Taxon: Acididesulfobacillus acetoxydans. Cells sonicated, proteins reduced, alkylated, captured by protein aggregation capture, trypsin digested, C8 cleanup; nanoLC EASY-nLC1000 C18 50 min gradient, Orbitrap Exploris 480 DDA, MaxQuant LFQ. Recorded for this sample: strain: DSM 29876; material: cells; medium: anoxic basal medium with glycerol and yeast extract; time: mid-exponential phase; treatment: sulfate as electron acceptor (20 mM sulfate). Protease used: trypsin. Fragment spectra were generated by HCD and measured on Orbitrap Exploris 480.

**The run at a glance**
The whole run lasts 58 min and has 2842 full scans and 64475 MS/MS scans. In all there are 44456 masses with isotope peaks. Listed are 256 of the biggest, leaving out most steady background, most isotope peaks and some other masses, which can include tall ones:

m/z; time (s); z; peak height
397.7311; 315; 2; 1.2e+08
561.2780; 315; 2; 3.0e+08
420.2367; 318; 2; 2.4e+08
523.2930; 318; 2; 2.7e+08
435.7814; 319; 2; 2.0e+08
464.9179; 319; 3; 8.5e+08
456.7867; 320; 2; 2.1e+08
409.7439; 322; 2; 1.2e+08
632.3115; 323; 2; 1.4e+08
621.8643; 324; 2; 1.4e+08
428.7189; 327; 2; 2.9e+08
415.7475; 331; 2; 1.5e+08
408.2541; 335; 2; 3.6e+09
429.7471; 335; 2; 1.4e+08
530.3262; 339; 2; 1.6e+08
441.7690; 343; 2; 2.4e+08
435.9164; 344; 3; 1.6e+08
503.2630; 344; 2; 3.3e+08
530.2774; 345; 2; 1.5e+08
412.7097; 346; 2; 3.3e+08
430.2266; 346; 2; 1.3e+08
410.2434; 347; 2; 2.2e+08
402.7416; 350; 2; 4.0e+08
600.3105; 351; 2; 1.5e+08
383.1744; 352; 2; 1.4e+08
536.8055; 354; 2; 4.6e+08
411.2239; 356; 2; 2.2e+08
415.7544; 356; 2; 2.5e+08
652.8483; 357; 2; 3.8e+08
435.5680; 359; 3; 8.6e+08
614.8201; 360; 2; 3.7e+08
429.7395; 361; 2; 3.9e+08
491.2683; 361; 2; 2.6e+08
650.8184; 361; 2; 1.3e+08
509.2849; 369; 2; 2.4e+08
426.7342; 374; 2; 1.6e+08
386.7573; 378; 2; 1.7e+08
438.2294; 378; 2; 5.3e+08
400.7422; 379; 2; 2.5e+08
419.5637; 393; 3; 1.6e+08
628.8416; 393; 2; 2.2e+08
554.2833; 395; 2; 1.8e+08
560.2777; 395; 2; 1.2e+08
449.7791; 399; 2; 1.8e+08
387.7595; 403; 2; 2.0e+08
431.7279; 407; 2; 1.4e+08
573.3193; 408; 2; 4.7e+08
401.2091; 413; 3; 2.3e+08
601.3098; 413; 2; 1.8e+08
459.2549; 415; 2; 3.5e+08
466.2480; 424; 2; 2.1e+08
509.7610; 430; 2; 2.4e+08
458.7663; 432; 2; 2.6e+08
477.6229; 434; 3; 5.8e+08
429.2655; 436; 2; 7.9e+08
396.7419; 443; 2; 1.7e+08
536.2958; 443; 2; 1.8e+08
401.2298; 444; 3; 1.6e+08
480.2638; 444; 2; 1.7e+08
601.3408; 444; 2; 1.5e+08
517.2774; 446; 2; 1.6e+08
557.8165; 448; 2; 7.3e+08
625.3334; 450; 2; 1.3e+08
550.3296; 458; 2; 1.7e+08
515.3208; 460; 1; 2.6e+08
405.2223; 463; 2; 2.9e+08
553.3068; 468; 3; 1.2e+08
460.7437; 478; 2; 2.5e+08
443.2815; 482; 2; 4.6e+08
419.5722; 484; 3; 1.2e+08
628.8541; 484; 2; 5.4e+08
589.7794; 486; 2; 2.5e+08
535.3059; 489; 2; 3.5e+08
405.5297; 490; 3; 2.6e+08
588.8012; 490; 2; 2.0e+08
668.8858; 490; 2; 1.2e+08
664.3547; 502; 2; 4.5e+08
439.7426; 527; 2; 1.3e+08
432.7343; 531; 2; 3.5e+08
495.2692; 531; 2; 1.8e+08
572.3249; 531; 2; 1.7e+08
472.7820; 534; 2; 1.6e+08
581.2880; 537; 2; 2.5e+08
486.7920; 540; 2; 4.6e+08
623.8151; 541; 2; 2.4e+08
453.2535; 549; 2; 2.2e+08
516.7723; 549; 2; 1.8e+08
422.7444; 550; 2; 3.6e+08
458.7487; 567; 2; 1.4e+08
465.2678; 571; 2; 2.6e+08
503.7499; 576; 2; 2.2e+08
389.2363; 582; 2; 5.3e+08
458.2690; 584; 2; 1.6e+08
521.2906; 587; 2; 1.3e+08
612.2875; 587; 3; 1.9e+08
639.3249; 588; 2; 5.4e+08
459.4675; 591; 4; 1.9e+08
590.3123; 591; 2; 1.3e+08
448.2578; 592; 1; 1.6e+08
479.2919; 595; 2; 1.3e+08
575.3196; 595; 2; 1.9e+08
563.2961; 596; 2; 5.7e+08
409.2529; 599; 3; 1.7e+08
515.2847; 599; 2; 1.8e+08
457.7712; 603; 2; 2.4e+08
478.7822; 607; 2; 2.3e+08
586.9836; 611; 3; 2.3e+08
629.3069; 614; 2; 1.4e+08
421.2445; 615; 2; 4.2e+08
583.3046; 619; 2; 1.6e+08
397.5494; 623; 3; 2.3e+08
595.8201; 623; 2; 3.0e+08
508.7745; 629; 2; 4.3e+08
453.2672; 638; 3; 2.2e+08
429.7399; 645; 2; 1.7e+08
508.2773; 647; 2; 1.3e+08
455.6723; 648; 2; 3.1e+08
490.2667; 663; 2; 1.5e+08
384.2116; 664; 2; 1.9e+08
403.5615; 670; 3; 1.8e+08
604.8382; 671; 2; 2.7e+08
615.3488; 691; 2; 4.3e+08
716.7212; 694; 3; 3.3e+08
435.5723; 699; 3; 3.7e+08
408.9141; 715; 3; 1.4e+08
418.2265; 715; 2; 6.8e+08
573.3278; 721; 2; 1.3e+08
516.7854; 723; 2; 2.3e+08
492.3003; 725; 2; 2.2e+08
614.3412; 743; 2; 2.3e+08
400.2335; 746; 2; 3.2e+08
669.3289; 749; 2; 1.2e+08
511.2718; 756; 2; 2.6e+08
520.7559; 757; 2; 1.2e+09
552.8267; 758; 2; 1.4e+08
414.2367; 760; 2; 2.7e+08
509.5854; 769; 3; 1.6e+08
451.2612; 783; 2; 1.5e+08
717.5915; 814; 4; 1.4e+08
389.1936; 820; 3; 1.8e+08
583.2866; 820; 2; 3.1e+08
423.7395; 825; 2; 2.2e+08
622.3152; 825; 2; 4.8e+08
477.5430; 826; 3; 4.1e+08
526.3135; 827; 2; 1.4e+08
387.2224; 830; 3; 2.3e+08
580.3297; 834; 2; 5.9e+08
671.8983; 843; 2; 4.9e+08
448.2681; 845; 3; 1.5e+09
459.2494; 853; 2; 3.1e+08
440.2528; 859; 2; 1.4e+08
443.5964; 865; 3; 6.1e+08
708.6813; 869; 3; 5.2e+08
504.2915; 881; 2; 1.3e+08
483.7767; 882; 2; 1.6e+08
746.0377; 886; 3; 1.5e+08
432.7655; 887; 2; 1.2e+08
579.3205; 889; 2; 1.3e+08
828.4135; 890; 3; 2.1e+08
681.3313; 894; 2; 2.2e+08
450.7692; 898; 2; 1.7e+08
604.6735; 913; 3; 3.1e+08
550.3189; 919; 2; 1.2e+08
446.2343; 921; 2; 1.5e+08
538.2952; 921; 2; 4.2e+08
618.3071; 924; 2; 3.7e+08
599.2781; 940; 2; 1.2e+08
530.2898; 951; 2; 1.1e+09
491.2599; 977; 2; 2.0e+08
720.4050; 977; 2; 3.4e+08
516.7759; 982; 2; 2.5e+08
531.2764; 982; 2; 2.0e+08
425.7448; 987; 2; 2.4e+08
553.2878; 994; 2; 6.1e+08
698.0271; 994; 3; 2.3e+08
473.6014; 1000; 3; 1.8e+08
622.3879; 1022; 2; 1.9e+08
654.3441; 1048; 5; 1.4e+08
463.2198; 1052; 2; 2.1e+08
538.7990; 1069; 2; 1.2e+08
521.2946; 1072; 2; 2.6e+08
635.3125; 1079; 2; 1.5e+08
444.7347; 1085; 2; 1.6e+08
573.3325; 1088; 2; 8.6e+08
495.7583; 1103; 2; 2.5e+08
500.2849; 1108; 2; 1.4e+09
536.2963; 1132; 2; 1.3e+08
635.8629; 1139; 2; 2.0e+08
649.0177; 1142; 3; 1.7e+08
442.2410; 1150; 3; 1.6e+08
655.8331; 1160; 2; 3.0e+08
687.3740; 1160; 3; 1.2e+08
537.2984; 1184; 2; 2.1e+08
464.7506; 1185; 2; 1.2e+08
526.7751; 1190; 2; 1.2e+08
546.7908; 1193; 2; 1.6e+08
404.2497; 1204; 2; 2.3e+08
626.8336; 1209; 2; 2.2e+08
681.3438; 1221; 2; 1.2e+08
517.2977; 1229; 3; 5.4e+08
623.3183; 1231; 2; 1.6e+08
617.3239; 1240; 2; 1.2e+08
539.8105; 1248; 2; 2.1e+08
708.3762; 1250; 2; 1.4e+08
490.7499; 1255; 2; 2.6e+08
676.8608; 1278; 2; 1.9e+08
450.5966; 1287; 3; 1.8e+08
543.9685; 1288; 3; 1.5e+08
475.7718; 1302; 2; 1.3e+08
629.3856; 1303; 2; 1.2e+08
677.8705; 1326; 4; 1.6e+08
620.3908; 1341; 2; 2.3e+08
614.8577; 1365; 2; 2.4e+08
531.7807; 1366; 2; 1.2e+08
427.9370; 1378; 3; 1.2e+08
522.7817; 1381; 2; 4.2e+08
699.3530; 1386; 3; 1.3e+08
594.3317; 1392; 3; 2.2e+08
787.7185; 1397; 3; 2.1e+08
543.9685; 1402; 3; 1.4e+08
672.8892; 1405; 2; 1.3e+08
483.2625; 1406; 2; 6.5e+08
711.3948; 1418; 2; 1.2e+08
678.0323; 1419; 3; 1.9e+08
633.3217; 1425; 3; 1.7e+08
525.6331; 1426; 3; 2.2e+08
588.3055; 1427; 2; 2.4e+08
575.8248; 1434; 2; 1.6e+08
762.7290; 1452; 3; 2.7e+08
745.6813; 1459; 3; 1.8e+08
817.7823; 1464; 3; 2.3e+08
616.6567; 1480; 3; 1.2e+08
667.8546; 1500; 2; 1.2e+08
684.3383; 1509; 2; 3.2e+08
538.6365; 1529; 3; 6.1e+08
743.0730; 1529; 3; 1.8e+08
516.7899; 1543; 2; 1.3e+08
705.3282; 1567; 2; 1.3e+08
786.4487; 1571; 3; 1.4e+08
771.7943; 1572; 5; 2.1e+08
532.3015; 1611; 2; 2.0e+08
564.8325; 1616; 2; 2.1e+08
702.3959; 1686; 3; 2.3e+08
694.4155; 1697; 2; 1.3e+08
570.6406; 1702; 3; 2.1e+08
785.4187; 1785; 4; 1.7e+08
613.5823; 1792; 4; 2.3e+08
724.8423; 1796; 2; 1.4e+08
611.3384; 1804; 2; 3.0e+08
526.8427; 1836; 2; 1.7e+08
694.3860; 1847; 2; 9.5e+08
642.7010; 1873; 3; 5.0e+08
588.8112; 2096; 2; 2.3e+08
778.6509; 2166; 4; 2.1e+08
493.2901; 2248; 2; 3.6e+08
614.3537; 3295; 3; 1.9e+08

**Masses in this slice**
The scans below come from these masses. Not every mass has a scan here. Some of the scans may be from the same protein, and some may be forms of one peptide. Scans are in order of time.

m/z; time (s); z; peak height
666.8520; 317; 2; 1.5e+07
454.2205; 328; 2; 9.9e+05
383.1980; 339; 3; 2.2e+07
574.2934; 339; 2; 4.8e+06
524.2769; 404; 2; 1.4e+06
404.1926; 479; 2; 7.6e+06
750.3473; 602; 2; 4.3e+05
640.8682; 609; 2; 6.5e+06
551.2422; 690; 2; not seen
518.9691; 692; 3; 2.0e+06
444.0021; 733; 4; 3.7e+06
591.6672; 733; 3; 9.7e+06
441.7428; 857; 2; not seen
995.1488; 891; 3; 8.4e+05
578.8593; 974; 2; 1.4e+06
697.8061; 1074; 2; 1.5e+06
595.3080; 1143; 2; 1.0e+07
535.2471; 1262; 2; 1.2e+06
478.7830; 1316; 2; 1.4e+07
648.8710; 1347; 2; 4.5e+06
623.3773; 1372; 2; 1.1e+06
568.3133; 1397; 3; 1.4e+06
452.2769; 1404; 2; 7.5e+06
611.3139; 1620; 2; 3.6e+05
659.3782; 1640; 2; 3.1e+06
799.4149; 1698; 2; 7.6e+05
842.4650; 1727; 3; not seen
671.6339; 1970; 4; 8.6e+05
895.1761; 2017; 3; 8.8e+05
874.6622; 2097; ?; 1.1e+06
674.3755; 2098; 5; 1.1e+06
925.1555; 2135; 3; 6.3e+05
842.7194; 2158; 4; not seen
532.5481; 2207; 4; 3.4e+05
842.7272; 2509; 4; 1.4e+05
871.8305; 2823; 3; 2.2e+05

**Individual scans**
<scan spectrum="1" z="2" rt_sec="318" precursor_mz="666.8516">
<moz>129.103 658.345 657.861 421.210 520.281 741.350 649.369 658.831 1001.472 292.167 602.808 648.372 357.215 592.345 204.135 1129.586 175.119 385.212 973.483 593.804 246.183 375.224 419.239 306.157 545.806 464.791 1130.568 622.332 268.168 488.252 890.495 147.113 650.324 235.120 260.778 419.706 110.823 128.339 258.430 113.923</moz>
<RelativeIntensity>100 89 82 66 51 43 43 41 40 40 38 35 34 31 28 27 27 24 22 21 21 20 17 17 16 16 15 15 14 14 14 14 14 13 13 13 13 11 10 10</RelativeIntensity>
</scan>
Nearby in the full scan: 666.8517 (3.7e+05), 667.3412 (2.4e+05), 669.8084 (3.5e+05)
Ions assigned: y(1) at 147.113; y(2) at 204.135; y(5) at 592.345; b(6) at 741.350; b(7)^2 at 419.706; b(8) at 1001.472; b(10)^2 at 593.804; y(1)-H2O at 129.103; prec-NH3^2 at 658.345
Potential peptides:
  TQREPEPYKGK (prob. 99%)
Source protein: Large ribosomal subunit protein uL6 (rplF, A0A8S0XAN4)

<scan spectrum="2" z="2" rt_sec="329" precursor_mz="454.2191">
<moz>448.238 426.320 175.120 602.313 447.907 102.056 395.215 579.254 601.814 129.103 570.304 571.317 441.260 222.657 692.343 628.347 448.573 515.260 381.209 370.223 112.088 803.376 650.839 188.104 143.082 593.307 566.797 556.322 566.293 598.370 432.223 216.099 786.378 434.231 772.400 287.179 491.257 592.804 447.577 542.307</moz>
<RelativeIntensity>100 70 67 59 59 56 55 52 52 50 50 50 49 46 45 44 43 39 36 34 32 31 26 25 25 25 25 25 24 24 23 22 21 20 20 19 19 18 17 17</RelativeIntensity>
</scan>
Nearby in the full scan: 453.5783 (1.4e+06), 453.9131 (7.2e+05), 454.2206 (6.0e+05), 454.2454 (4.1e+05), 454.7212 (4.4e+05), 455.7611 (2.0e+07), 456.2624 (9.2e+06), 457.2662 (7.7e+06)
Ions assigned: y(1) at 175.120; y(3) at 432.223; y(4) at 579.254; y(5) at 692.343; b(2) at 216.099; y(4)-CH4SO at 515.260; y(5)-CH4SO at 628.347; a(2) at 188.104; immonium E at 102.056; immonium R-NH3 at 112.088
Potential peptides:
  NTLM[Oxidation]QER (prob. 98%)
Source protein: Alpha,alpha-trehalose-phosphate synthase [UDP-forming] A (DEACI_1038, A0A8S0Y270)
Further peaks fit a co-eluting peptide: RAAAAESEELRR (3+, m/z 453.58): b(4) at 370.223; b(5) at 441.260; b(6) at 570.304; b(8) at 786.378

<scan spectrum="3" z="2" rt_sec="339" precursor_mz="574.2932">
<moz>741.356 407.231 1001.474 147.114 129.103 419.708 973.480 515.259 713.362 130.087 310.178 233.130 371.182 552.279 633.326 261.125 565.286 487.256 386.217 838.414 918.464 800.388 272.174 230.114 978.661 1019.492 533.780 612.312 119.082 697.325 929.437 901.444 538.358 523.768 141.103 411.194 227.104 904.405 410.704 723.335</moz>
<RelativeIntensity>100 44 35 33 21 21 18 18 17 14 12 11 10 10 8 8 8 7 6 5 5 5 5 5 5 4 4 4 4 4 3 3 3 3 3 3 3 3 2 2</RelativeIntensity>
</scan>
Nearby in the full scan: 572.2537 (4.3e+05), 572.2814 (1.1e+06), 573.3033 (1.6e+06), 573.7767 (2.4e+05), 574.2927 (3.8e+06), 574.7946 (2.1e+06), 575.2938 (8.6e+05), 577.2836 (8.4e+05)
Compared with scan 1, this peptide measures about 185.12 Da lighter. The peaks in common include scan 1's b(6), b(7)^2, b(8) and y(1). Moved by the same mass: scan 1's y(5) to 407.231 (y(3) here).
Ions assigned: y(1) at 147.114; y(2) at 310.178; y(3) at 407.231; y(5) at 633.326; y(7) at 918.464; y(8)^2 at 523.768; b(2) at 230.114; b(3) at 386.217; b(4) at 515.259; b(5) at 612.312; b(6) at 741.356; b(6)^2 at 371.182; b(7) at 838.414; b(7)^2 at 419.708; b(8) at 1001.474; y(1)-H2O at 129.103; y(1)-NH3 at 130.087; y(7)-NH3 at 901.444; b(7)-H2O^2 at 410.704; b(7)-NH3^2 at 411.194; a(6) at 713.362; a(8) at 973.480; prec-H2O^2 at 565.286; int(EP) at 227.104; int(PY-CO) at 233.130; int(PY) at 261.125
Potential peptides:
  TQREPEPYK (prob. 99%)
Source protein: Large ribosomal subunit protein uL6 (rplF, A0A8S0XAN4)

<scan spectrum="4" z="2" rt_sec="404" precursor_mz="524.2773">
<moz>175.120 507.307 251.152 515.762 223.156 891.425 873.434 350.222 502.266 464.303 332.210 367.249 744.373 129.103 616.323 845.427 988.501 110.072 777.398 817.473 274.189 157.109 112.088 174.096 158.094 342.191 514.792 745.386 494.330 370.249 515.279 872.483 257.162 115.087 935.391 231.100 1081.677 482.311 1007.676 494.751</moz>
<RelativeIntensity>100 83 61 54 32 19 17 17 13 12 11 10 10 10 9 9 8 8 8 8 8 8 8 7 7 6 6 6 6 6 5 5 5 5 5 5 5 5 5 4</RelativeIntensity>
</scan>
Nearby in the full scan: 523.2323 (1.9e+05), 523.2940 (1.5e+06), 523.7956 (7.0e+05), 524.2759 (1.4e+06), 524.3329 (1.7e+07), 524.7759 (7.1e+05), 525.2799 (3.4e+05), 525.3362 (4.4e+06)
Ions assigned: y(1) at 175.120; y(6) at 777.398; y(7) at 891.425; b(5) at 616.323; b(6) at 744.373; b(7) at 873.434; y(1)-H2O at 157.109; y(1)-NH3 at 158.094; a(7) at 845.427; prec-NH3^2 at 515.762; immonium R-NH3 at 112.088
Potential peptides:
  RNTLMQER (prob. 99%)
Source protein: Alpha,alpha-trehalose-phosphate synthase [UDP-forming] A (DEACI_1038, A0A8S0Y270)

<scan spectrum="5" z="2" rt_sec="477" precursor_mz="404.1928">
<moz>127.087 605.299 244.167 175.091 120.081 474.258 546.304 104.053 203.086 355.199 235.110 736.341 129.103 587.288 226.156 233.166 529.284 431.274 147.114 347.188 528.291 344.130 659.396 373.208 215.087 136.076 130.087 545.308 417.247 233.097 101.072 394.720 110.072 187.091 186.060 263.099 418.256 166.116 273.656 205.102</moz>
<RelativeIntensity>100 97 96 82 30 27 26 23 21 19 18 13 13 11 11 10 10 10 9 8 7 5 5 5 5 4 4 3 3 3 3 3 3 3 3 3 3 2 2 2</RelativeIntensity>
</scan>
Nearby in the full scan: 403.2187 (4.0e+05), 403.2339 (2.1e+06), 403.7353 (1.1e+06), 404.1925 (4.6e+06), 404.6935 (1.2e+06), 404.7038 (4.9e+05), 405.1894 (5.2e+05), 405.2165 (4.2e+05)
Ions assigned: y(1) at 147.114; y(2) at 244.167; y(3) at 373.208; y(4) at 474.258; y(5) at 605.299; y(6) at 736.341; b(2) at 203.086; y(1)-H2O at 129.103; y(1)-NH3 at 130.087; y(2)-H2O at 226.156; y(3)-H2O at 355.199; y(5)-H2O at 587.288; a(2) at 175.091; int(MT-CO) at 205.102; int(MT-H2O) at 215.087; int(MT) at 233.097; immonium M at 104.053
Potential peptides:
  AMMTEPK (prob. 99%)
Source protein: ABC transporter (DEACI_1616, A0A8S0VWK1)

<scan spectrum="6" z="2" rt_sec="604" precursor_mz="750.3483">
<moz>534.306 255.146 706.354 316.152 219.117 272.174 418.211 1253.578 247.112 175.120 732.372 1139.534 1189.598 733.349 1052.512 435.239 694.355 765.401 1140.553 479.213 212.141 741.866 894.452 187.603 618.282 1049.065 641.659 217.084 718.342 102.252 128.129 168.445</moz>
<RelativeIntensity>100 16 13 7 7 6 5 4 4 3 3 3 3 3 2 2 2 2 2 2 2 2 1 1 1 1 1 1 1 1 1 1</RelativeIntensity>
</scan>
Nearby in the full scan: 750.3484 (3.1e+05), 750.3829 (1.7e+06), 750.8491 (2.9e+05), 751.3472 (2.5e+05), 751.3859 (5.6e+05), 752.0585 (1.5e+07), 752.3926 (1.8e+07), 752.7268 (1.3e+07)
Ions assigned: y(1) at 175.120; y(6) at 694.355; y(7) at 765.401; y(8) at 894.452; y(10) at 1052.512; y(11) at 1139.534; y(12) at 1253.578; b(2) at 247.112; y(12)-H2O^2 at 618.282; a(2) at 219.117
Potential peptides:
  M[Oxidation]VNSGTEATM[Oxidation]SALR (prob. 90%)
Source protein: Glutamate-1-semialdehyde 2,1-aminomutase (hemL, A0A8S0Y379)

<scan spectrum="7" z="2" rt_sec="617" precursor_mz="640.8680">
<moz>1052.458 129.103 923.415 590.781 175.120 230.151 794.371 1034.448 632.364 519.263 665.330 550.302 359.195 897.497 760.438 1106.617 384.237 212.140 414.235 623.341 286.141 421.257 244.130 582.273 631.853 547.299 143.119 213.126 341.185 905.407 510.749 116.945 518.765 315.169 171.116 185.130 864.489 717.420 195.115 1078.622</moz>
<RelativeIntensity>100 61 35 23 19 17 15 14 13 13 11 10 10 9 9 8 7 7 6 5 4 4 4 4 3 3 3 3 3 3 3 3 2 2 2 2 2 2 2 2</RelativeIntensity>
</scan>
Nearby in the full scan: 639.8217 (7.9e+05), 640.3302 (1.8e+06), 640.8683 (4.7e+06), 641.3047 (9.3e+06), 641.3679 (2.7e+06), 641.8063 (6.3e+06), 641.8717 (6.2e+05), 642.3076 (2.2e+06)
Ions assigned: y(1) at 175.120; y(6) at 760.438; y(7) at 897.497; b(2) at 171.116; b(4) at 384.237; b(7) at 717.420; b(8) at 864.489; b(10) at 1106.617; y(9)-NH3^2 at 547.299; a(2) at 143.119; a(10) at 1078.622
Potential peptides:
  AVGRHPVFIER (prob. 99%)
Source protein: Glutamate-1-semialdehyde 2,1-aminomutase (hemL, A0A8S0Y379)
Further peaks fit a co-eluting peptide: TKEEEDEFVR (2+, m/z 641.30): b(2) at 230.151; b(3) at 359.195; y(3) at 421.257; y(4) at 550.302; y(5) at 665.330; y(6) at 794.371; y(7) at 923.415; y(8) at 1052.458

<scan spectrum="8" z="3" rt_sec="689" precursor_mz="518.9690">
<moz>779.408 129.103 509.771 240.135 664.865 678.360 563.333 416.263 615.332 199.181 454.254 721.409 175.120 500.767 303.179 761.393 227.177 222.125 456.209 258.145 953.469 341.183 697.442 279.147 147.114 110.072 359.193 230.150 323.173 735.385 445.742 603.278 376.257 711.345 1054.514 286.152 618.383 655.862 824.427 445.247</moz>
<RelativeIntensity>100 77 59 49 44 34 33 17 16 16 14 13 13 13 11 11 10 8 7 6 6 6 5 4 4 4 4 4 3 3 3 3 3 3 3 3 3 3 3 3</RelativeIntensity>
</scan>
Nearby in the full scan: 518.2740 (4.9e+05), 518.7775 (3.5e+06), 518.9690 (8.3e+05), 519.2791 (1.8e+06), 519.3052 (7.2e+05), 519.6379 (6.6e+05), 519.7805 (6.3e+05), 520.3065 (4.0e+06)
Ions assigned: y(1) at 147.114; y(3) at 376.257; y(5) at 618.383; y(11)^2 at 615.332; y(12)^2 at 664.865; y(13)^2 at 721.409; b(2) at 227.177; y(1)-H2O at 129.103; y(12)-H2O^2 at 655.862; a(2) at 199.181
Potential peptides:
  ILVGGREPDIETKK (prob. 90%)
Source protein: ABC transporter (DEACI_1011, A0A8S0W245)

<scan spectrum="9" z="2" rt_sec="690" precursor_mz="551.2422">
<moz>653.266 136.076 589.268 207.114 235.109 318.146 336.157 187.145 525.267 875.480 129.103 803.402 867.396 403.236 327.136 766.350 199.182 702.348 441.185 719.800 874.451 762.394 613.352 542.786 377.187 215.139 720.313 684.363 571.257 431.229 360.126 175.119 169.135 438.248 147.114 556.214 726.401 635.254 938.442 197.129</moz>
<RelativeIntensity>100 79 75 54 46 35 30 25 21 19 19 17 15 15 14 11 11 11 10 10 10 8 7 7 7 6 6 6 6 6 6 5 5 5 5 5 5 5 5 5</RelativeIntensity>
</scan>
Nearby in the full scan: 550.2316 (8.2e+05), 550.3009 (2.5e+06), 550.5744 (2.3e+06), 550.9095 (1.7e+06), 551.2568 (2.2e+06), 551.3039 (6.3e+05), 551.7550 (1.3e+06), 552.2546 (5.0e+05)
Ions assigned: y(1) at 175.119; b(2) at 235.109; a(2) at 207.114; immonium Y at 136.076
Potential peptides:
  AYPSM[Oxidation]DM[Oxidation]VR (prob. 90%)
Source protein: Glutamate-1-semialdehyde 2,1-aminomutase (hemL, A0A8S0Y379)
Further peaks fit a co-eluting peptide: YATLPDM[Oxidation]M[Oxidation]K (2+, m/z 551.26): y(1) at 147.114; b(3) at 336.157; y(3) at 441.185; y(4) at 556.214; y(5) at 653.266; y(6) at 766.350; y(7) at 867.396

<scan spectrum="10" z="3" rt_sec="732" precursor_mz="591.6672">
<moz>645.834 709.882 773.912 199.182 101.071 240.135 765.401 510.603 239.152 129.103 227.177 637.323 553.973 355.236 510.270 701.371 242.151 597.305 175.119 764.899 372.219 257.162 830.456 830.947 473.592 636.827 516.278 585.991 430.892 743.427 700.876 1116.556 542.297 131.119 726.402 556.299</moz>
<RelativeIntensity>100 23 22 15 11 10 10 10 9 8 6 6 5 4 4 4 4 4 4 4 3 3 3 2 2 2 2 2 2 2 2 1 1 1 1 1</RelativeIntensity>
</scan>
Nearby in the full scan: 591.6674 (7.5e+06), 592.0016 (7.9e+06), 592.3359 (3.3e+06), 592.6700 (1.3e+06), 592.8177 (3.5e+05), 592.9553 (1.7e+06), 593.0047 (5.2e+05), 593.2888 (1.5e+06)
Ions assigned: y(1) at 175.119; y(7) at 743.427; y(7)^2 at 372.219; y(11)^2 at 597.305; y(12)^2 at 645.834; y(13)^2 at 709.882; y(13)^3 at 473.592; y(14)^2 at 773.912; y(14)^3 at 516.278; y(15)^2 at 830.456; y(15)^3 at 553.973; b(2) at 227.177; b(3) at 355.236; y(5)-NH3 at 556.299; y(7)-NH3 at 726.402; y(12)-H2O^2 at 636.827; y(12)-NH3^2 at 637.323; y(13)-H2O^2 at 700.876; y(13)-NH3^2 at 701.371; y(14)-H2O^2 at 764.899; y(14)-NH3^2 at 765.401; a(2) at 199.182; prec-NH3^3 at 585.991; int(LQ) at 242.151; int(QK) at 257.162; immonium Q at 101.071
Potential peptides:
  LLQKPGTYEGLNAGRR (prob. 90%)
Source protein: Glutamate-1-semialdehyde 2,1-aminomutase (hemL, A0A8S0Y379)

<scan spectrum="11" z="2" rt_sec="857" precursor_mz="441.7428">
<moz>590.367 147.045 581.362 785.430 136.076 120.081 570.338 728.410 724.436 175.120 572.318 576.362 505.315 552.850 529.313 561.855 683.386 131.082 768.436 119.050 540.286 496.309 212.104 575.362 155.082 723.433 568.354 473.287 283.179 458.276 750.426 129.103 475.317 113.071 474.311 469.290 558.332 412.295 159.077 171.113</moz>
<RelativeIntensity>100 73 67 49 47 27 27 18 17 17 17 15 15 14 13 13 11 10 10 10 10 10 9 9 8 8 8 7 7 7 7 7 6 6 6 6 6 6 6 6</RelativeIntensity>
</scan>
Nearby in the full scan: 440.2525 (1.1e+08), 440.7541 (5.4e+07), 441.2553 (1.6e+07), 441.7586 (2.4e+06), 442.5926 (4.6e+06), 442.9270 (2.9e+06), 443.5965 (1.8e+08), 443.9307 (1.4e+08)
Ions assigned: y(1) at 175.120; y(4) at 458.276; y(5) at 572.318; y(7) at 728.410; y(8) at 785.430; b(2) at 155.082; b(3) at 212.104
Potential peptides:
  PGGVNSPVR (prob. 90%)
Source protein: Glutamate-1-semialdehyde 2,1-aminomutase (hemL, A0A8S0Y379)

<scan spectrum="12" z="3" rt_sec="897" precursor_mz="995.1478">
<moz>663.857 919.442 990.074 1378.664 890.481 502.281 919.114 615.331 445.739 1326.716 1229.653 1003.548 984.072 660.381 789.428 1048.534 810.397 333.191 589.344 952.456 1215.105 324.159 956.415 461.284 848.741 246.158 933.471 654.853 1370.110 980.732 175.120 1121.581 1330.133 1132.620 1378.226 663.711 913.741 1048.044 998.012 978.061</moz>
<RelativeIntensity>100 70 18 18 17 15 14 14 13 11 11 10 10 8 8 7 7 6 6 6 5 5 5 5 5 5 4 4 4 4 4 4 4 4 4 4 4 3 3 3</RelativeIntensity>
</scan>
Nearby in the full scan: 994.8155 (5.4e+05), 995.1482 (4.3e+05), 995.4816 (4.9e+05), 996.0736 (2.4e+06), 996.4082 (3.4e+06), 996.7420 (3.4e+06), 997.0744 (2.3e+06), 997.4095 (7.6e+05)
Ions assigned: y(1) at 175.120; y(2) at 246.158; y(19)^2 at 998.012; y(20)^2 at 1048.534; y(23)^2 at 1215.105; y(25)^2 at 1330.133; y(26)^2 at 1378.664; y(26)^3 at 919.442
Potential peptides:
  AGVPDDGEFTKAQN[Deamidated]APTRTEPAGEPAEAR (prob. 35%)
  AGVPDDGEFTKAQ[Deamidated]NAPTRTEPAGEPAEAR (prob. 20%)
The site of the modification is ambiguous.
Source protein: histidine kinase (DEACI_3346, A0A8S0XZY9), if the peptide is right

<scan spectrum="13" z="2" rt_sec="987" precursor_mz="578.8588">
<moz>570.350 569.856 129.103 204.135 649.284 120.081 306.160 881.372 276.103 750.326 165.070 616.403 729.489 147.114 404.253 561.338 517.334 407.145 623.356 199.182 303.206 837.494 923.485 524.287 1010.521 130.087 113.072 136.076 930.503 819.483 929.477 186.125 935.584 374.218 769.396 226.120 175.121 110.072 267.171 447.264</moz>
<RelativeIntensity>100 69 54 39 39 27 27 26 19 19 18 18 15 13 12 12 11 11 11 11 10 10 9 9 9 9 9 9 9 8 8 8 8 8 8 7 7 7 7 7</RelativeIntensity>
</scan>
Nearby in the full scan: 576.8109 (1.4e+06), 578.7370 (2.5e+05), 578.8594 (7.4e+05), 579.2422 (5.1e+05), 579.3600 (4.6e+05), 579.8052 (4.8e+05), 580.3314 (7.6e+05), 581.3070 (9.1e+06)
Ions assigned: y(1) at 147.114; y(2) at 204.135; y(3) at 303.206; y(4) at 404.253; y(5) at 517.334; y(6) at 616.403; y(7) at 729.489; y(1)-H2O at 129.103; y(1)-NH3 at 130.087; y(2)-H2O at 186.125; b(5)-NH3 at 524.287; b(6)-NH3 at 623.356; b(8)-NH3 at 837.494; b(9)-H2O at 935.584; prec-H2O^2 at 569.856; prec-NH3^2 at 570.350
Potential peptides:
  QGNKLVLTVGK (prob. 99%)
Source protein: Large ribosomal subunit protein uL6 (rplF, A0A8S0XAN4)

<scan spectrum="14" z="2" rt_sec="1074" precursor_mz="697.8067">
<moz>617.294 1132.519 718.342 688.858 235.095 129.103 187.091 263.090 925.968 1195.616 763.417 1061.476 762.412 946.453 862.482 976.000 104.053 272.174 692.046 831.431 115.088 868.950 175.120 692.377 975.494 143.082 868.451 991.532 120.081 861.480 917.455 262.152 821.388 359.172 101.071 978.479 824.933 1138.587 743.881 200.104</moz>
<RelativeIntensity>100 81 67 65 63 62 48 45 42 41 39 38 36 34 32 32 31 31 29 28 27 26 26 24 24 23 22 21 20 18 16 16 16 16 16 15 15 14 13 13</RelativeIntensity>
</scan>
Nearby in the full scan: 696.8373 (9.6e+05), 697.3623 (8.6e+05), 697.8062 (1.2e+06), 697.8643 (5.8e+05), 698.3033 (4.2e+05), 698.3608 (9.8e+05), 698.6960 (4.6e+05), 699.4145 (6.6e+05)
Ions assigned: y(1) at 175.120; y(2) at 262.152; y(5) at 617.294; y(6) at 718.342; y(7) at 831.431; y(8) at 946.453; y(9) at 1061.476; y(10) at 1132.519; b(2) at 263.090; a(2) at 235.095; immonium M at 104.053
Potential peptides:
  MMADDLTPEESR (prob. 99%)
Source protein: Mycofactocin maturase MftC (DEACI_2419, A0A8S0WYZ7)

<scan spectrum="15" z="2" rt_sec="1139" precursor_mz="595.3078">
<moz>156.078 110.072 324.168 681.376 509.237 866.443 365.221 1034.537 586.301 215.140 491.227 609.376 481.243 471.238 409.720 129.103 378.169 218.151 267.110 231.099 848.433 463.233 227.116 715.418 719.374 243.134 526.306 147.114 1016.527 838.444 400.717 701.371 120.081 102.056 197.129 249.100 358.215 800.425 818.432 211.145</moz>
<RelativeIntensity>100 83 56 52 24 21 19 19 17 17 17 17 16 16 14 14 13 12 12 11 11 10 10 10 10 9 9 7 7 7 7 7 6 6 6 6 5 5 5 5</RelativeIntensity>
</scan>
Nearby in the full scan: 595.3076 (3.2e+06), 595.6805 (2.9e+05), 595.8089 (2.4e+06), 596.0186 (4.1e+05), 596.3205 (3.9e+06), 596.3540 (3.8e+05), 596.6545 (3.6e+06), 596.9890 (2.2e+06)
Ions assigned: y(1) at 156.078; y(2) at 227.116; y(3) at 324.168; y(4) at 471.238; y(6) at 681.376; y(7) at 818.432; y(7)^2 at 409.720; b(2) at 243.134; b(4) at 509.237; b(6) at 719.374; b(7) at 866.443; b(9) at 1034.537; b(4)-H2O at 491.227; b(6)-H2O at 701.371; b(7)-H2O at 848.433; b(9)-H2O at 1016.527; a(1) at 102.056; a(2) at 215.140; a(4) at 481.243; a(7) at 838.444; prec-H2O^2 at 586.301; int(PL) at 211.145; int(EH-H2O) at 249.100; int(EH) at 267.110; int(PLF) at 358.215; int(PLFPA) at 526.306; immonium H at 110.072; immonium F at 120.081
Potential peptides:
  ELEHPLFPAH (prob. 99%)
Source protein: Uncharacterized protein (DEACI_2578, A0A8S0WPN9)

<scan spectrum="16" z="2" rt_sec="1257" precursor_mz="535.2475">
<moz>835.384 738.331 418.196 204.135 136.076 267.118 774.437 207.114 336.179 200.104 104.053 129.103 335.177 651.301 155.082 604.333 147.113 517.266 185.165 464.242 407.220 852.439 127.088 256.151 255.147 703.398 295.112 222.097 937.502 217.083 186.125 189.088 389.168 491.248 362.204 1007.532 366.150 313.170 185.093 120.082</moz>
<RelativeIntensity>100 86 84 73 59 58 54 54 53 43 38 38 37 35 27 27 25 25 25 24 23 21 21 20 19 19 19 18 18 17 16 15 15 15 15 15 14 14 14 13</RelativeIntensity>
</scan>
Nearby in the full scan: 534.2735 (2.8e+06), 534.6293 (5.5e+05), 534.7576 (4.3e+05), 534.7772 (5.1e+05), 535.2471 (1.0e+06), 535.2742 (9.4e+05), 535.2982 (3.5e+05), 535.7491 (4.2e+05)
Ions assigned: y(5) at 651.301; y(6) at 738.331; y(7) at 835.384; y(7)^2 at 418.196; a(2) at 207.114; immonium M at 104.053; immonium Y at 136.076
Potential peptides:
  AYPSMDMVR (prob. 90%)
Source protein: Glutamate-1-semialdehyde 2,1-aminomutase (hemL, A0A8S0Y379)
Further peaks fit a co-eluting peptide: MYAVIETGGK (2+, m/z 534.78): y(1) at 147.113; y(2) at 204.135; b(2) at 295.112; y(4) at 362.204; b(3) at 366.150; y(5) at 491.248; y(6) at 604.333; y(7) at 703.398; y(8) at 774.437; y(9) at 937.502

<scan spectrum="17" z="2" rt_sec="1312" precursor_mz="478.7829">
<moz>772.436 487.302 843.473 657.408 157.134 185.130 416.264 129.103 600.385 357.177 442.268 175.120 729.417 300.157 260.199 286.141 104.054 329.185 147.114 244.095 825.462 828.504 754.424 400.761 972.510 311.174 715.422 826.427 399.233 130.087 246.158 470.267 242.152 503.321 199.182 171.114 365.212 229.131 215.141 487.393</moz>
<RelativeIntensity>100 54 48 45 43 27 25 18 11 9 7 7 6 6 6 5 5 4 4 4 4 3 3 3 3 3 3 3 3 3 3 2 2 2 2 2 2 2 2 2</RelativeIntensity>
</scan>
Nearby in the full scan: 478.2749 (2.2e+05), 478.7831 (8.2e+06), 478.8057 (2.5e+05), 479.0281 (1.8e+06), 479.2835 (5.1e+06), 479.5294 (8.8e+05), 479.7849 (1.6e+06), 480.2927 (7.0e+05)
Ions assigned: y(1) at 175.120; y(2) at 246.158; y(4) at 416.264; y(5) at 487.302; y(6) at 600.385; y(7) at 657.408; y(8) at 772.436; y(9) at 843.473; b(2) at 185.130; b(3) at 300.157; b(4) at 357.177; b(5) at 470.267; y(2)-NH3 at 229.131; y(4)-NH3 at 399.233; y(8)-H2O at 754.424; y(9)-H2O at 825.462; a(2) at 157.134; a(4) at 329.185; a(5) at 442.268; int(GL) at 171.114; int(GLA) at 242.152; int(ADG) at 244.095; int(DGL) at 286.141
Potential peptides:
  LADGLAGLAR (prob. 99%)
Source protein: Glutamate-1-semialdehyde 2,1-aminomutase (hemL, A0A8S0Y379)
Further peaks fit a co-eluting peptide: MKIKDVIIENPEKDLK (4+, m/z 479.03): y(1) at 147.114; y(2) at 260.199; y(4) at 503.321; b(6) at 715.422; y(6) at 729.417; b(7) at 828.504; y(8) at 972.510

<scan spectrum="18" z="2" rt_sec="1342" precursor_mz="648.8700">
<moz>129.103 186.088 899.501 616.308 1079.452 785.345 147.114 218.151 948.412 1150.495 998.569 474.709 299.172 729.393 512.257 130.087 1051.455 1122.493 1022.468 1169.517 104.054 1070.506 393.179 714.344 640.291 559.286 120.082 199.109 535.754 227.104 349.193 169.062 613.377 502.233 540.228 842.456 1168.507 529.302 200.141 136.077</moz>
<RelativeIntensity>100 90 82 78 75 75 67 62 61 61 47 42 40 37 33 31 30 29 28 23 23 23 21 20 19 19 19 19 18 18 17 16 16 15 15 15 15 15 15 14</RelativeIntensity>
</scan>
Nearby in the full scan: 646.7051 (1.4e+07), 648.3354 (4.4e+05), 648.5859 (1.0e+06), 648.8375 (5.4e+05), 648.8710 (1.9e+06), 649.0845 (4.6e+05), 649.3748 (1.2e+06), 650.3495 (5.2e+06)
Ions assigned: y(1) at 147.114; y(6) at 559.286; y(7) at 616.308; y(8) at 729.393; y(10) at 899.501; y(11) at 998.569; b(2) at 186.088; b(3) at 299.172; y(1)-H2O at 129.103; y(1)-NH3 at 130.087; b(2)-NH3 at 169.062
Potential peptides:
  GQIVGLLGPNGSGK (prob. 99%)
Source protein: ABC transporter (DEACI_1011, A0A8S0W245)

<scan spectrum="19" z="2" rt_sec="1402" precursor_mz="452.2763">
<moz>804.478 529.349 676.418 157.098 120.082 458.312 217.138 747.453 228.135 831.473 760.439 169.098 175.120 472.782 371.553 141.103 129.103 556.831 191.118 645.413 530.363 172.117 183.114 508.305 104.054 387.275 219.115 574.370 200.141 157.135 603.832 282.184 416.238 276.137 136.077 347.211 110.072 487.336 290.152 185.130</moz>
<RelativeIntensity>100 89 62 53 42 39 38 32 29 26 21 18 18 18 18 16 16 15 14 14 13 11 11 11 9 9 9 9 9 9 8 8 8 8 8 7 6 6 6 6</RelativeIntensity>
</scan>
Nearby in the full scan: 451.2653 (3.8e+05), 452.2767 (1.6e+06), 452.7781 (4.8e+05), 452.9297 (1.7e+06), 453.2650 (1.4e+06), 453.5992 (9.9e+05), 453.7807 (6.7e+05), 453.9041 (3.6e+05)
Ions assigned: y(1) at 175.120; y(3) at 387.275; y(4) at 458.312; y(5) at 529.349; y(6) at 676.418; y(7) at 747.453; y(8) at 804.478; b(2) at 157.098; b(3) at 228.135; a(2) at 129.103; a(3) at 200.141; int(AI-CO) at 157.135; int(AI) at 185.130; int(AF-CO) at 191.118; int(AF) at 219.115; int(GAF) at 276.137; int(AFA) at 290.152; immonium F at 120.082
Potential peptides:
  VGAFAAIVR (prob. 99%)
Source protein: Large ribosomal subunit protein uL6 (rplF, A0A8S0XAN4)
Further peaks fit a co-eluting peptide: MLPALADASALKR (3+, m/z 452.93): y(4) at 487.336; y(5) at 574.370; y(6) at 645.413; y(7) at 760.439; y(8) at 831.473

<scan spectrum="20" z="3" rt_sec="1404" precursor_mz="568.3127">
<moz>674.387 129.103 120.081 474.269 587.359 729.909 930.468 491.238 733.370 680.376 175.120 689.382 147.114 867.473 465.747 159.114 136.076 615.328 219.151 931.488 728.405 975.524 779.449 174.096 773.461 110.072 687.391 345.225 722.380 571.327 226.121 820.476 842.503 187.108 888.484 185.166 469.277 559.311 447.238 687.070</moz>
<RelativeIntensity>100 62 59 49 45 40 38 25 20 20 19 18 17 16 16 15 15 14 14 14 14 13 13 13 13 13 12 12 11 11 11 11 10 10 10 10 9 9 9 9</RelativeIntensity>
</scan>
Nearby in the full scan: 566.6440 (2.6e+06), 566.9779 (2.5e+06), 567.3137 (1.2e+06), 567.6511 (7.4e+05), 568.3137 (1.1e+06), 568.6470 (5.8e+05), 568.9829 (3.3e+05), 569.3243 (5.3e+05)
Ions assigned: y(1) at 175.120; y(3) at 345.225; y(4) at 474.269; y(5) at 587.359; y(6) at 674.387; y(7) at 773.461; y(8) at 888.484; y(9) at 975.524; b(4) at 447.238; b(6) at 615.328; b(7) at 728.405; b(9) at 930.468; b(9)^2 at 465.747; y(11)-H2O^2 at 571.327; int(VS-CO) at 159.114; int(VS) at 187.108; immonium F at 120.081
Potential peptides:
  FGNKPALSDVSLEVAR (prob. 99%)
Source protein: ABC transporter (DEACI_1011, A0A8S0W245)

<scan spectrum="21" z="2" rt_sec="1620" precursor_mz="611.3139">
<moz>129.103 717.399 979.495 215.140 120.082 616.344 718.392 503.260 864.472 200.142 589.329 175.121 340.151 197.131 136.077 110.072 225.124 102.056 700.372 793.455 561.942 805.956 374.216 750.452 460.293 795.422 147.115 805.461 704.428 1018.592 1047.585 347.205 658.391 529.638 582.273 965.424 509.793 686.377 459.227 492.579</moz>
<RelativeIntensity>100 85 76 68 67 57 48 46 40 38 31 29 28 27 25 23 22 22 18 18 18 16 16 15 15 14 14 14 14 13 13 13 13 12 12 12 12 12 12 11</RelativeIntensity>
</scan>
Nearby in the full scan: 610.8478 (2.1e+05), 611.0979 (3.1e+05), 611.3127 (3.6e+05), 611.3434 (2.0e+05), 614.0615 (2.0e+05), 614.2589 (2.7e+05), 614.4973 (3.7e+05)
Ions assigned: y(1) at 175.121; y(3) at 374.216; y(4) at 503.260; y(5) at 616.344; y(6) at 717.399; y(7) at 864.472; y(8) at 979.495; y(6)-NH3 at 700.372; b(2)-H2O at 225.124; b(3)-H2O at 340.151; a(1) at 102.056; a(2) at 215.140; immonium F at 120.082
Potential peptides:
  ELDFTLEQAR (prob. 99%)
Source protein: Glutamate-1-semialdehyde 2,1-aminomutase (hemL, A0A8S0Y379)

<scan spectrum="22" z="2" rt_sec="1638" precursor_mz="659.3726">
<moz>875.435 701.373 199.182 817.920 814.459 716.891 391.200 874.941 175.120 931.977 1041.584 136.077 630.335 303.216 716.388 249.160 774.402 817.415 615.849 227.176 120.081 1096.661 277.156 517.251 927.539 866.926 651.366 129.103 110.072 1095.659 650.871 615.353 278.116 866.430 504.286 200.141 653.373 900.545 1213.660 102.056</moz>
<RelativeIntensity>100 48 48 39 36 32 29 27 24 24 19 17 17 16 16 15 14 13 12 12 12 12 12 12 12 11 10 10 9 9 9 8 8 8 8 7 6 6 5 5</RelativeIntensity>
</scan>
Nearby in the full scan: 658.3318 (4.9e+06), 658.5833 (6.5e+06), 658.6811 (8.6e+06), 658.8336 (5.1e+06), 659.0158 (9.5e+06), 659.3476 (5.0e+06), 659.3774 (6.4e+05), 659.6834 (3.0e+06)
Ions assigned: y(1) at 175.120; y(5) at 517.251; y(6) at 630.335; y(7) at 701.373; y(8) at 814.459; y(9) at 927.539; y(10) at 1041.584; b(2) at 277.156; b(3) at 391.200; b(4) at 504.286; a(2) at 249.160; immonium Y at 136.077
Potential peptides:
  IYNLIALNGGNR (prob. 99%)
Source protein: Mycofactocin maturase MftC (DEACI_2419, A0A8S0WYZ7)

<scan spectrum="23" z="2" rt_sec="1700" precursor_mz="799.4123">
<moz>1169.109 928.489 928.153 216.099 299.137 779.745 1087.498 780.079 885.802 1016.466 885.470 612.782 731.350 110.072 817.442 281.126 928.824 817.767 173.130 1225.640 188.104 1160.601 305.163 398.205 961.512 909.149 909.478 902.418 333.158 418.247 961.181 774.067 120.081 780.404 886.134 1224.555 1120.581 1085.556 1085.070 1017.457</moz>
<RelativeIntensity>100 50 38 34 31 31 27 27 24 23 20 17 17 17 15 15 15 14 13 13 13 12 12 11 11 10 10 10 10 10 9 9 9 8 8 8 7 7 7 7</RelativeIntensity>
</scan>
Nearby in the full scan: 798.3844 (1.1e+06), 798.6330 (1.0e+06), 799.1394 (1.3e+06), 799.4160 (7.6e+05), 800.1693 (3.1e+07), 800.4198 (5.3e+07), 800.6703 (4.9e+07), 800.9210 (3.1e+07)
Ions assigned: no assignments
Potential peptides: unknown

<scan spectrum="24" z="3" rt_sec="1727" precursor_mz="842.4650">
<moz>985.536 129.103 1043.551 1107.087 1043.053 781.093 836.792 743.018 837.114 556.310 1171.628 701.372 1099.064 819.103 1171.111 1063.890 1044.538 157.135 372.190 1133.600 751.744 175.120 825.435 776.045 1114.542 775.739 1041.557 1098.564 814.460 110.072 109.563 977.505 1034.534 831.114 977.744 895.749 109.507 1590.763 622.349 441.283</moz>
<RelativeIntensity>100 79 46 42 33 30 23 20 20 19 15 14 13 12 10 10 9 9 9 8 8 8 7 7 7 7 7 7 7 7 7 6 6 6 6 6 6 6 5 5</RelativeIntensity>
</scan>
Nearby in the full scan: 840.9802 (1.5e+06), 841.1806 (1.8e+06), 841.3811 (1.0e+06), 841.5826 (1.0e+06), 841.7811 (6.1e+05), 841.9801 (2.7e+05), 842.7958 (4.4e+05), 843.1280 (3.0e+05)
Compared with scan 22, the neutral mass is about 1207.64 Da heavier. Shared peaks include scan 22's y(1), y(7) and y(8).
Ions assigned: y(1) at 175.120; y(7) at 701.372; y(8) at 814.460; y(18)^2 at 985.536; y(19)^2 at 1043.053; y(20)^2 at 1107.087; y(21)^2 at 1171.111; y(21)^3 at 781.093; b(4) at 441.283; b(5) at 556.310; y(20)-NH3^2 at 1098.564; b(10)-H2O at 1034.534; a(2) at 157.135; prec-NH3^3 at 836.792; int(KQD) at 372.190; y(19)^2 iso1 at 1043.551; y(20)-NH3^2 iso1 at 1099.064
Potential peptides:
  ALKQDPAQAERIYNLIALNGGNR (prob. 90%)
Source protein: Mycofactocin maturase MftC (DEACI_2419, A0A8S0WYZ7)

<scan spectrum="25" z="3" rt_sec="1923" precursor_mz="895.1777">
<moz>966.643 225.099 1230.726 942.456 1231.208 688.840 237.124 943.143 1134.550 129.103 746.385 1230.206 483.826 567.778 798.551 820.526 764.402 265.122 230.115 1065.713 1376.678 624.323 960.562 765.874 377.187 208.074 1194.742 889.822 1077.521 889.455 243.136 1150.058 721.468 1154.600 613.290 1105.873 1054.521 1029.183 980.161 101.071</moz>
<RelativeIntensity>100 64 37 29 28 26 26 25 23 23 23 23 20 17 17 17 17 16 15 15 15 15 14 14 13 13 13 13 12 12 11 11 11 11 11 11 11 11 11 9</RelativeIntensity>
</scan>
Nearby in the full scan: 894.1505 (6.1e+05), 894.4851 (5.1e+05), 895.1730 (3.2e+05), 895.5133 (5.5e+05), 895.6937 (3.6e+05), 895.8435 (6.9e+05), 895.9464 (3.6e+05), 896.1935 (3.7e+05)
Ions assigned: y(7) at 798.551; y(9) at 966.643; y(9)^2 at 483.826; y(10) at 1065.713; y(11) at 1194.742; y(18)^2 at 960.562; y(23)^2 at 1230.206; b(2) at 225.099; b(7) at 764.402; b(10) at 1077.521; b(11) at 1134.550; b(11)^2 at 567.778; b(12)^2 at 624.323; b(13) at 1376.678; b(13)^2 at 688.840; y(1)-H2O at 129.103; b(7)-H2O at 746.385; b(22)-NH3^2 at 1154.600; int(EL) at 243.136; int(PSEGIE) at 613.290
Potential peptides:
  SHPVELTPSEGIEIEVPAPTKILVK (prob. 90%)
Source protein: Large ribosomal subunit protein uL6 (rplF, A0A8S0XAN4)

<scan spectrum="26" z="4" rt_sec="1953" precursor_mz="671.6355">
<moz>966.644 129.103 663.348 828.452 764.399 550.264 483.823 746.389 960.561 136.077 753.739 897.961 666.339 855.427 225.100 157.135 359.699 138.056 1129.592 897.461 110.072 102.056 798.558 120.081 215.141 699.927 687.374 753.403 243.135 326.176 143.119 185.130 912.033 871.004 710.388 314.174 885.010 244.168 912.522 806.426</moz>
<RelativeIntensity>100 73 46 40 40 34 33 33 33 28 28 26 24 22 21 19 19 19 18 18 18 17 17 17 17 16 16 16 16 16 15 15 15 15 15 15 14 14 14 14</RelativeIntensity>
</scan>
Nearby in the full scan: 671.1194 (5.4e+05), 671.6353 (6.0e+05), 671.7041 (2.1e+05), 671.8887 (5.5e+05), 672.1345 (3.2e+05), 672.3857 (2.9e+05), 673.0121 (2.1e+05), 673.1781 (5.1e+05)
The same neutral mass as scan 25, in a different charge state and at about the same time. The peaks in common include scan 25's b(2), b(7), y(7), y(9), y(9)^2 and y(18)^2.
Ions assigned: y(7) at 798.558; y(9) at 966.644; y(9)^2 at 483.823; y(17)^2 at 912.033; y(18)^2 at 960.561; b(2) at 225.100; b(5) at 550.264; b(6) at 663.348; b(7) at 764.399; y(1)-H2O at 129.103; b(7)-H2O at 746.389; immonium E at 102.056; immonium H at 110.072
Potential peptides:
  SHPVELTPSEGIEIEVPAPTKILVK (prob. 90%)
Source protein: Large ribosomal subunit protein uL6 (rplF, A0A8S0XAN4)

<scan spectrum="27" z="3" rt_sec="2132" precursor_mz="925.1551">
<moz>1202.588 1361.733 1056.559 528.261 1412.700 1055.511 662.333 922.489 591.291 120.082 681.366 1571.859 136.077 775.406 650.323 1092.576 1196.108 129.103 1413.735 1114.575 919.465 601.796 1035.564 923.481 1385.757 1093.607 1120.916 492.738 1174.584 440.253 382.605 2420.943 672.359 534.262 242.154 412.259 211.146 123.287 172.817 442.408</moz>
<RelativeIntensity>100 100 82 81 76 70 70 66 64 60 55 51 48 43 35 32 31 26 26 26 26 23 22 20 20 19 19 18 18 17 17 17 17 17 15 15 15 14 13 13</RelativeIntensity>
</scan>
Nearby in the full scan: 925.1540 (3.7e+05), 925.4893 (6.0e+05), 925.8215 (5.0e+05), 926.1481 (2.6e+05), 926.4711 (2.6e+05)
Ions assigned: y(5) at 534.262; y(6) at 591.291; y(7) at 662.333; y(8) at 775.406; y(9) at 922.489; y(10) at 1035.564; y(11) at 1092.576; y(14) at 1361.733; y(14)^2 at 681.366; y(16) at 1571.859; b(9)^2 at 492.738; b(10) at 1055.511; b(10)^2 at 528.261; b(11) at 1202.588; b(11)^2 at 601.796; b(12)^2 at 650.323; b(13) at 1412.700; b(20)^2 at 1056.559; y(14)-H2O^2 at 672.359; a(11) at 1174.584; prec-NH3^3 at 919.465; int(PL) at 211.146; int(PATGI) at 440.253; immonium F at 120.082
Potential peptides:
  TRPDLEGSQAFPLPATGIFLAGGTNSR (prob. 90%)
Source protein: Probable molybdenum cofactor guanylyltransferase (mobA, A0A8S0XW06)

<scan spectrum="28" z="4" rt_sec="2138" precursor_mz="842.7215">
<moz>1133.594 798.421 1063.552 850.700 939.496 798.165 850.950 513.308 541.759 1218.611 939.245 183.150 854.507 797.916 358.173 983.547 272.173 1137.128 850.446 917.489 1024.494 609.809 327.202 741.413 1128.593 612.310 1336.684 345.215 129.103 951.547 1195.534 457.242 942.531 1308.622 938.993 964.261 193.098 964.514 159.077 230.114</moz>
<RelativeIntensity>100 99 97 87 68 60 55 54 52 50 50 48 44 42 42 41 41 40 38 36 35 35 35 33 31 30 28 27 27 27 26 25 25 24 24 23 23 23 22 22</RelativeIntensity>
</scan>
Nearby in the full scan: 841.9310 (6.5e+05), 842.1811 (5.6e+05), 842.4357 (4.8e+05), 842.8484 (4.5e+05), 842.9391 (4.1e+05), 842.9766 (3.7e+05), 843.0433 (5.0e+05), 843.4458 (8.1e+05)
Ions assigned: y(3) at 345.215; y(5) at 513.308; y(7) at 741.413; y(9) at 983.547; b(8) at 854.507; b(18)^2 at 951.547; y(1)-H2O at 129.103; y(3)-H2O at 327.202; y(20)-NH3^2 at 1063.552; b(18)-H2O^2 at 942.531
Potential peptides:
  QGNKLVLTVGKSHPVELTPSEGIEIEVPAPTK (prob. 60%)
Source protein: Large ribosomal subunit protein uL6 (rplF, A0A8S0XAN4), if the peptide is right

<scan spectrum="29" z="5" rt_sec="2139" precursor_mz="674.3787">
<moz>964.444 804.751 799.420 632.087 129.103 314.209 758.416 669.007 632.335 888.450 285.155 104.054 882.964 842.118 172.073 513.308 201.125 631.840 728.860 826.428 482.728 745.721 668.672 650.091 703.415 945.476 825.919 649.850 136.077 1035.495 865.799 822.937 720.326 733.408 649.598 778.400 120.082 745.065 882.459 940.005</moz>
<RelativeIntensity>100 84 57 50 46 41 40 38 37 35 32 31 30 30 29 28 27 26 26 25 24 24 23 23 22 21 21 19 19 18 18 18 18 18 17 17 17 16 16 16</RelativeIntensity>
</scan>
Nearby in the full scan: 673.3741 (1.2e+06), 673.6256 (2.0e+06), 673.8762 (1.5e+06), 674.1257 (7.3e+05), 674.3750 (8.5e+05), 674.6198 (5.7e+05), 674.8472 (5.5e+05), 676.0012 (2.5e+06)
Ions assigned: y(5) at 513.308; y(1)-H2O at 129.103
Potential peptides:
  QGNKLVLTVGKSHPVELTPSEGIEIEVPAPTK (prob. 60%)
Source protein: Large ribosomal subunit protein uL6 (rplF, A0A8S0XAN4), if the peptide is right

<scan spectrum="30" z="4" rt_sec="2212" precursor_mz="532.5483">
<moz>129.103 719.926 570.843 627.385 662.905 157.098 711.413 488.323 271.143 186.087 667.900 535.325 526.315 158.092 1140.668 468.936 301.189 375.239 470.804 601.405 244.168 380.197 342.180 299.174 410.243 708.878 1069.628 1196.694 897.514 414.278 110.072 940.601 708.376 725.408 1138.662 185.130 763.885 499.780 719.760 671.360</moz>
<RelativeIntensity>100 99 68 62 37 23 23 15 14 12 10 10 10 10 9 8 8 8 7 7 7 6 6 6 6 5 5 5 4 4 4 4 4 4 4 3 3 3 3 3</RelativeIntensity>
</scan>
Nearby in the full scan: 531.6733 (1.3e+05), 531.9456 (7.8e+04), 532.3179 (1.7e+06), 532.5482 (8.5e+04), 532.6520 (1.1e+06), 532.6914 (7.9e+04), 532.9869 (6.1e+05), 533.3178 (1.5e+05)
Ions assigned: y(3) at 375.239; y(4) at 488.323; y(5) at 601.405; b(3) at 380.197; b(9)^2 at 499.780; b(14)^2 at 763.885; y(1)-NH3 at 158.092; immonium H at 110.072
Potential peptides:
  ELHPSIHLAVEDGQILVTR (prob. 90%)
Source protein: Large ribosomal subunit protein uL6 (rplF, A0A8S0XAN4)
Further peaks fit a co-eluting peptide: GVNALAEAVRVTLGPK (3+, m/z 532.32): b(2) at 157.098; y(2) at 244.168; b(3) at 271.143; y(3) at 301.189; b(4) at 342.180; y(4) at 414.278; y(9) at 940.601

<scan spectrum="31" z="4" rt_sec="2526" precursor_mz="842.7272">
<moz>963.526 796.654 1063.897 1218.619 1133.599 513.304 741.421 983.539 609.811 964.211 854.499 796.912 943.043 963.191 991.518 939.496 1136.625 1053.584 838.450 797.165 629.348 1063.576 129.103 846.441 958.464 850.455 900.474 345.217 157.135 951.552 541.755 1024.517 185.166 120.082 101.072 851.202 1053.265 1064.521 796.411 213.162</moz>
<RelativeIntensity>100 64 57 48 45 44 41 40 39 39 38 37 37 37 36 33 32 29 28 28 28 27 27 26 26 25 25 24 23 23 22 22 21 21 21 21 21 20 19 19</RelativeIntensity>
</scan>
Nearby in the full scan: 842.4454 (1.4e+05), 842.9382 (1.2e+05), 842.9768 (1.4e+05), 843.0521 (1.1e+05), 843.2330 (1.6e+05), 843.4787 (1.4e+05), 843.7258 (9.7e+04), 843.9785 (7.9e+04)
Ions assigned: y(3) at 345.217; y(5) at 513.304; y(7) at 741.421; y(9) at 983.539; b(8) at 854.499; b(18)^2 at 951.552; b(22)^2 at 1136.625; y(1)-H2O at 129.103; y(20)-NH3^2 at 1063.576; b(18)-NH3^2 at 943.043; a(1) at 101.072; prec-NH3^4 at 838.450
Potential peptides:
  QGNKLVLTVGKSHPVELTPSEGIEIEVPAPTK (prob. 60%)
Source protein: Large ribosomal subunit protein uL6 (rplF, A0A8S0XAN4), if the peptide is right

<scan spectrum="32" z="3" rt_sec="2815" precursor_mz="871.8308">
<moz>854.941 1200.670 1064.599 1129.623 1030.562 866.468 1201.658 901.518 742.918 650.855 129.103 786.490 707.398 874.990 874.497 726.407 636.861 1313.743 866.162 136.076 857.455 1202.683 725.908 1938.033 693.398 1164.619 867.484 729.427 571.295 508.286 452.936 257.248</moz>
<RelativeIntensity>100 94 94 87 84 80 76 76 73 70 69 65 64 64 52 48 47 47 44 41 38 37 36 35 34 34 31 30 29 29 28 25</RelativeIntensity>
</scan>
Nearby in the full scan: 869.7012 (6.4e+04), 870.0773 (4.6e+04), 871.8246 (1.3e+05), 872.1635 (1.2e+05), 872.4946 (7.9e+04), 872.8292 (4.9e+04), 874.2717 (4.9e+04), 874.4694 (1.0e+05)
Ions assigned: y(7) at 786.490; y(8) at 901.518; y(9) at 1030.562; y(10) at 1129.623; y(11) at 1200.670; y(12) at 1313.743; y(13)^2 at 725.908; y(16)^2 at 874.497; b(7) at 729.427; b(8) at 866.468; b(12)^2 at 650.855; b(13)^2 at 707.398; b(14)^2 at 742.918; prec-NH3^3 at 866.162; y(13)^2 iso1 at 726.407; y(16)^2 iso1 at 874.990
Potential peptides:
  GSLTKELHPSIHLAVEDGQILVTR (prob. 90%)
Source protein: Large ribosomal subunit protein uL6 (rplF, A0A8S0XAN4)

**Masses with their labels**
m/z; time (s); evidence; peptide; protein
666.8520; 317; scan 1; TQREPEPYKGK; rplF
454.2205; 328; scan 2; NTLM[Oxidation]QER; Alpha,alpha-trehalose-phosphate synthase [UDP-forming] A (A0A8S0Y270)
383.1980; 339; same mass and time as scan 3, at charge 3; TQREPEPYK; rplF
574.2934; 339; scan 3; TQREPEPYK; rplF
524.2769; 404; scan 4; RNTLMQER; Alpha,alpha-trehalose-phosphate synthase [UDP-forming] A (A0A8S0Y270)
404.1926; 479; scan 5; AMMTEPK; ABC transporter (A0A8S0VWK1)
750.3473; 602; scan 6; M[Oxidation]VNSGTEATM[Oxidation]SALR; hemL
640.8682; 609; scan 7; AVGRHPVFIER; hemL
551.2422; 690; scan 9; AYPSM[Oxidation]DM[Oxidation]VR; hemL
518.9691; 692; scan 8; ILVGGREPDIETKK; ABC transporter (A0A8S0W245)
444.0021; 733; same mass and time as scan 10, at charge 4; LLQKPGTYEGLNAGRR; hemL
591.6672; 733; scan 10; LLQKPGTYEGLNAGRR; hemL
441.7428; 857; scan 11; PGGVNSPVR; hemL
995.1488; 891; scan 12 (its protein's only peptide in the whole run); AGVPDDGEFTKAQN[Deamidated]APTRTEPAGEPAEAR (only a guess); histidine kinase (A0A8S0XZY9), if the peptide is right (rests on one peptide)
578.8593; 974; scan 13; QGNKLVLTVGK; rplF
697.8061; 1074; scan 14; MMADDLTPEESR; Mycofactocin maturase MftC (A0A8S0WYZ7)
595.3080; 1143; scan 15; ELEHPLFPAH; Uncharacterized protein (A0A8S0WPN9)
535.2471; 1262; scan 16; AYPSMDMVR; hemL
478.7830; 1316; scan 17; LADGLAGLAR; hemL
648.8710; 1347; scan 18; GQIVGLLGPNGSGK; ABC transporter (A0A8S0W245)
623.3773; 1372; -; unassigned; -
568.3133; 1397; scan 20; FGNKPALSDVSLEVAR; ABC transporter (A0A8S0W245)
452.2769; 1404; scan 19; VGAFAAIVR; rplF
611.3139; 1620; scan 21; ELDFTLEQAR; hemL
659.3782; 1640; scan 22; IYNLIALNGGNR; Mycofactocin maturase MftC (A0A8S0WYZ7)
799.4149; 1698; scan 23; unassigned; -
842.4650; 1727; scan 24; ALKQDPAQAERIYNLIALNGGNR; Mycofactocin maturase MftC (A0A8S0WYZ7)
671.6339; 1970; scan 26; SHPVELTPSEGIEIEVPAPTKILVK; rplF
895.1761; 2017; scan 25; SHPVELTPSEGIEIEVPAPTKILVK; rplF
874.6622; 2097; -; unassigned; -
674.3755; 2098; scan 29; QGNKLVLTVGKSHPVELTPSEGIEIEVPAPTK (uncertain); rplF, if the peptide is right
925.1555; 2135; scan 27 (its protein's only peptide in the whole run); TRPDLEGSQAFPLPATGIFLAGGTNSR; mobA (rests on one peptide)
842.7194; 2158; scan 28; QGNKLVLTVGKSHPVELTPSEGIEIEVPAPTK (uncertain); rplF, if the peptide is right
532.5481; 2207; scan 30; ELHPSIHLAVEDGQILVTR; rplF
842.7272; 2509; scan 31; QGNKLVLTVGKSHPVELTPSEGIEIEVPAPTK (uncertain); rplF, if the peptide is right
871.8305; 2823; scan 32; GSLTKELHPSIHLAVEDGQILVTR; rplF

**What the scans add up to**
- Scans 1, 3, 13, 19, 25, 26, 30 and 32: 7 peptides of Large ribosomal subunit protein uL6 (rplF, A0A8S0XAN4). These scans cover residues 31-54, 99-134 and 141-160 of its 184 residues. Scans 28, 29 and 31 may belong here too.
- Scans 2 and 4: 2 peptides of Alpha,alpha-trehalose-phosphate synthase [UDP-forming] A (DEACI_1038, A0A8S0Y270). These scans cover residues 444-451 of its 765 residues.
- Scans 6, 7, 9, 10, 11, 16, 17 and 21: 7 peptides of Glutamate-1-semialdehyde 2,1-aminomutase (hemL, A0A8S0Y379). These scans cover residues 20-28, 32-42, 106-128, 318-333, 335-344 and 414-423 of its 430 residues.
- Scans 8, 18 and 20: 3 peptides of ABC transporter (DEACI_1011, A0A8S0W245). These scans cover residues 14-43 and 61-74 of its 232 residues.
- Scans 14, 22 and 24: 3 peptides of Mycofactocin maturase MftC (DEACI_2419, A0A8S0WYZ7). These scans cover residues 220-231 and 269-291 of its 399 residues.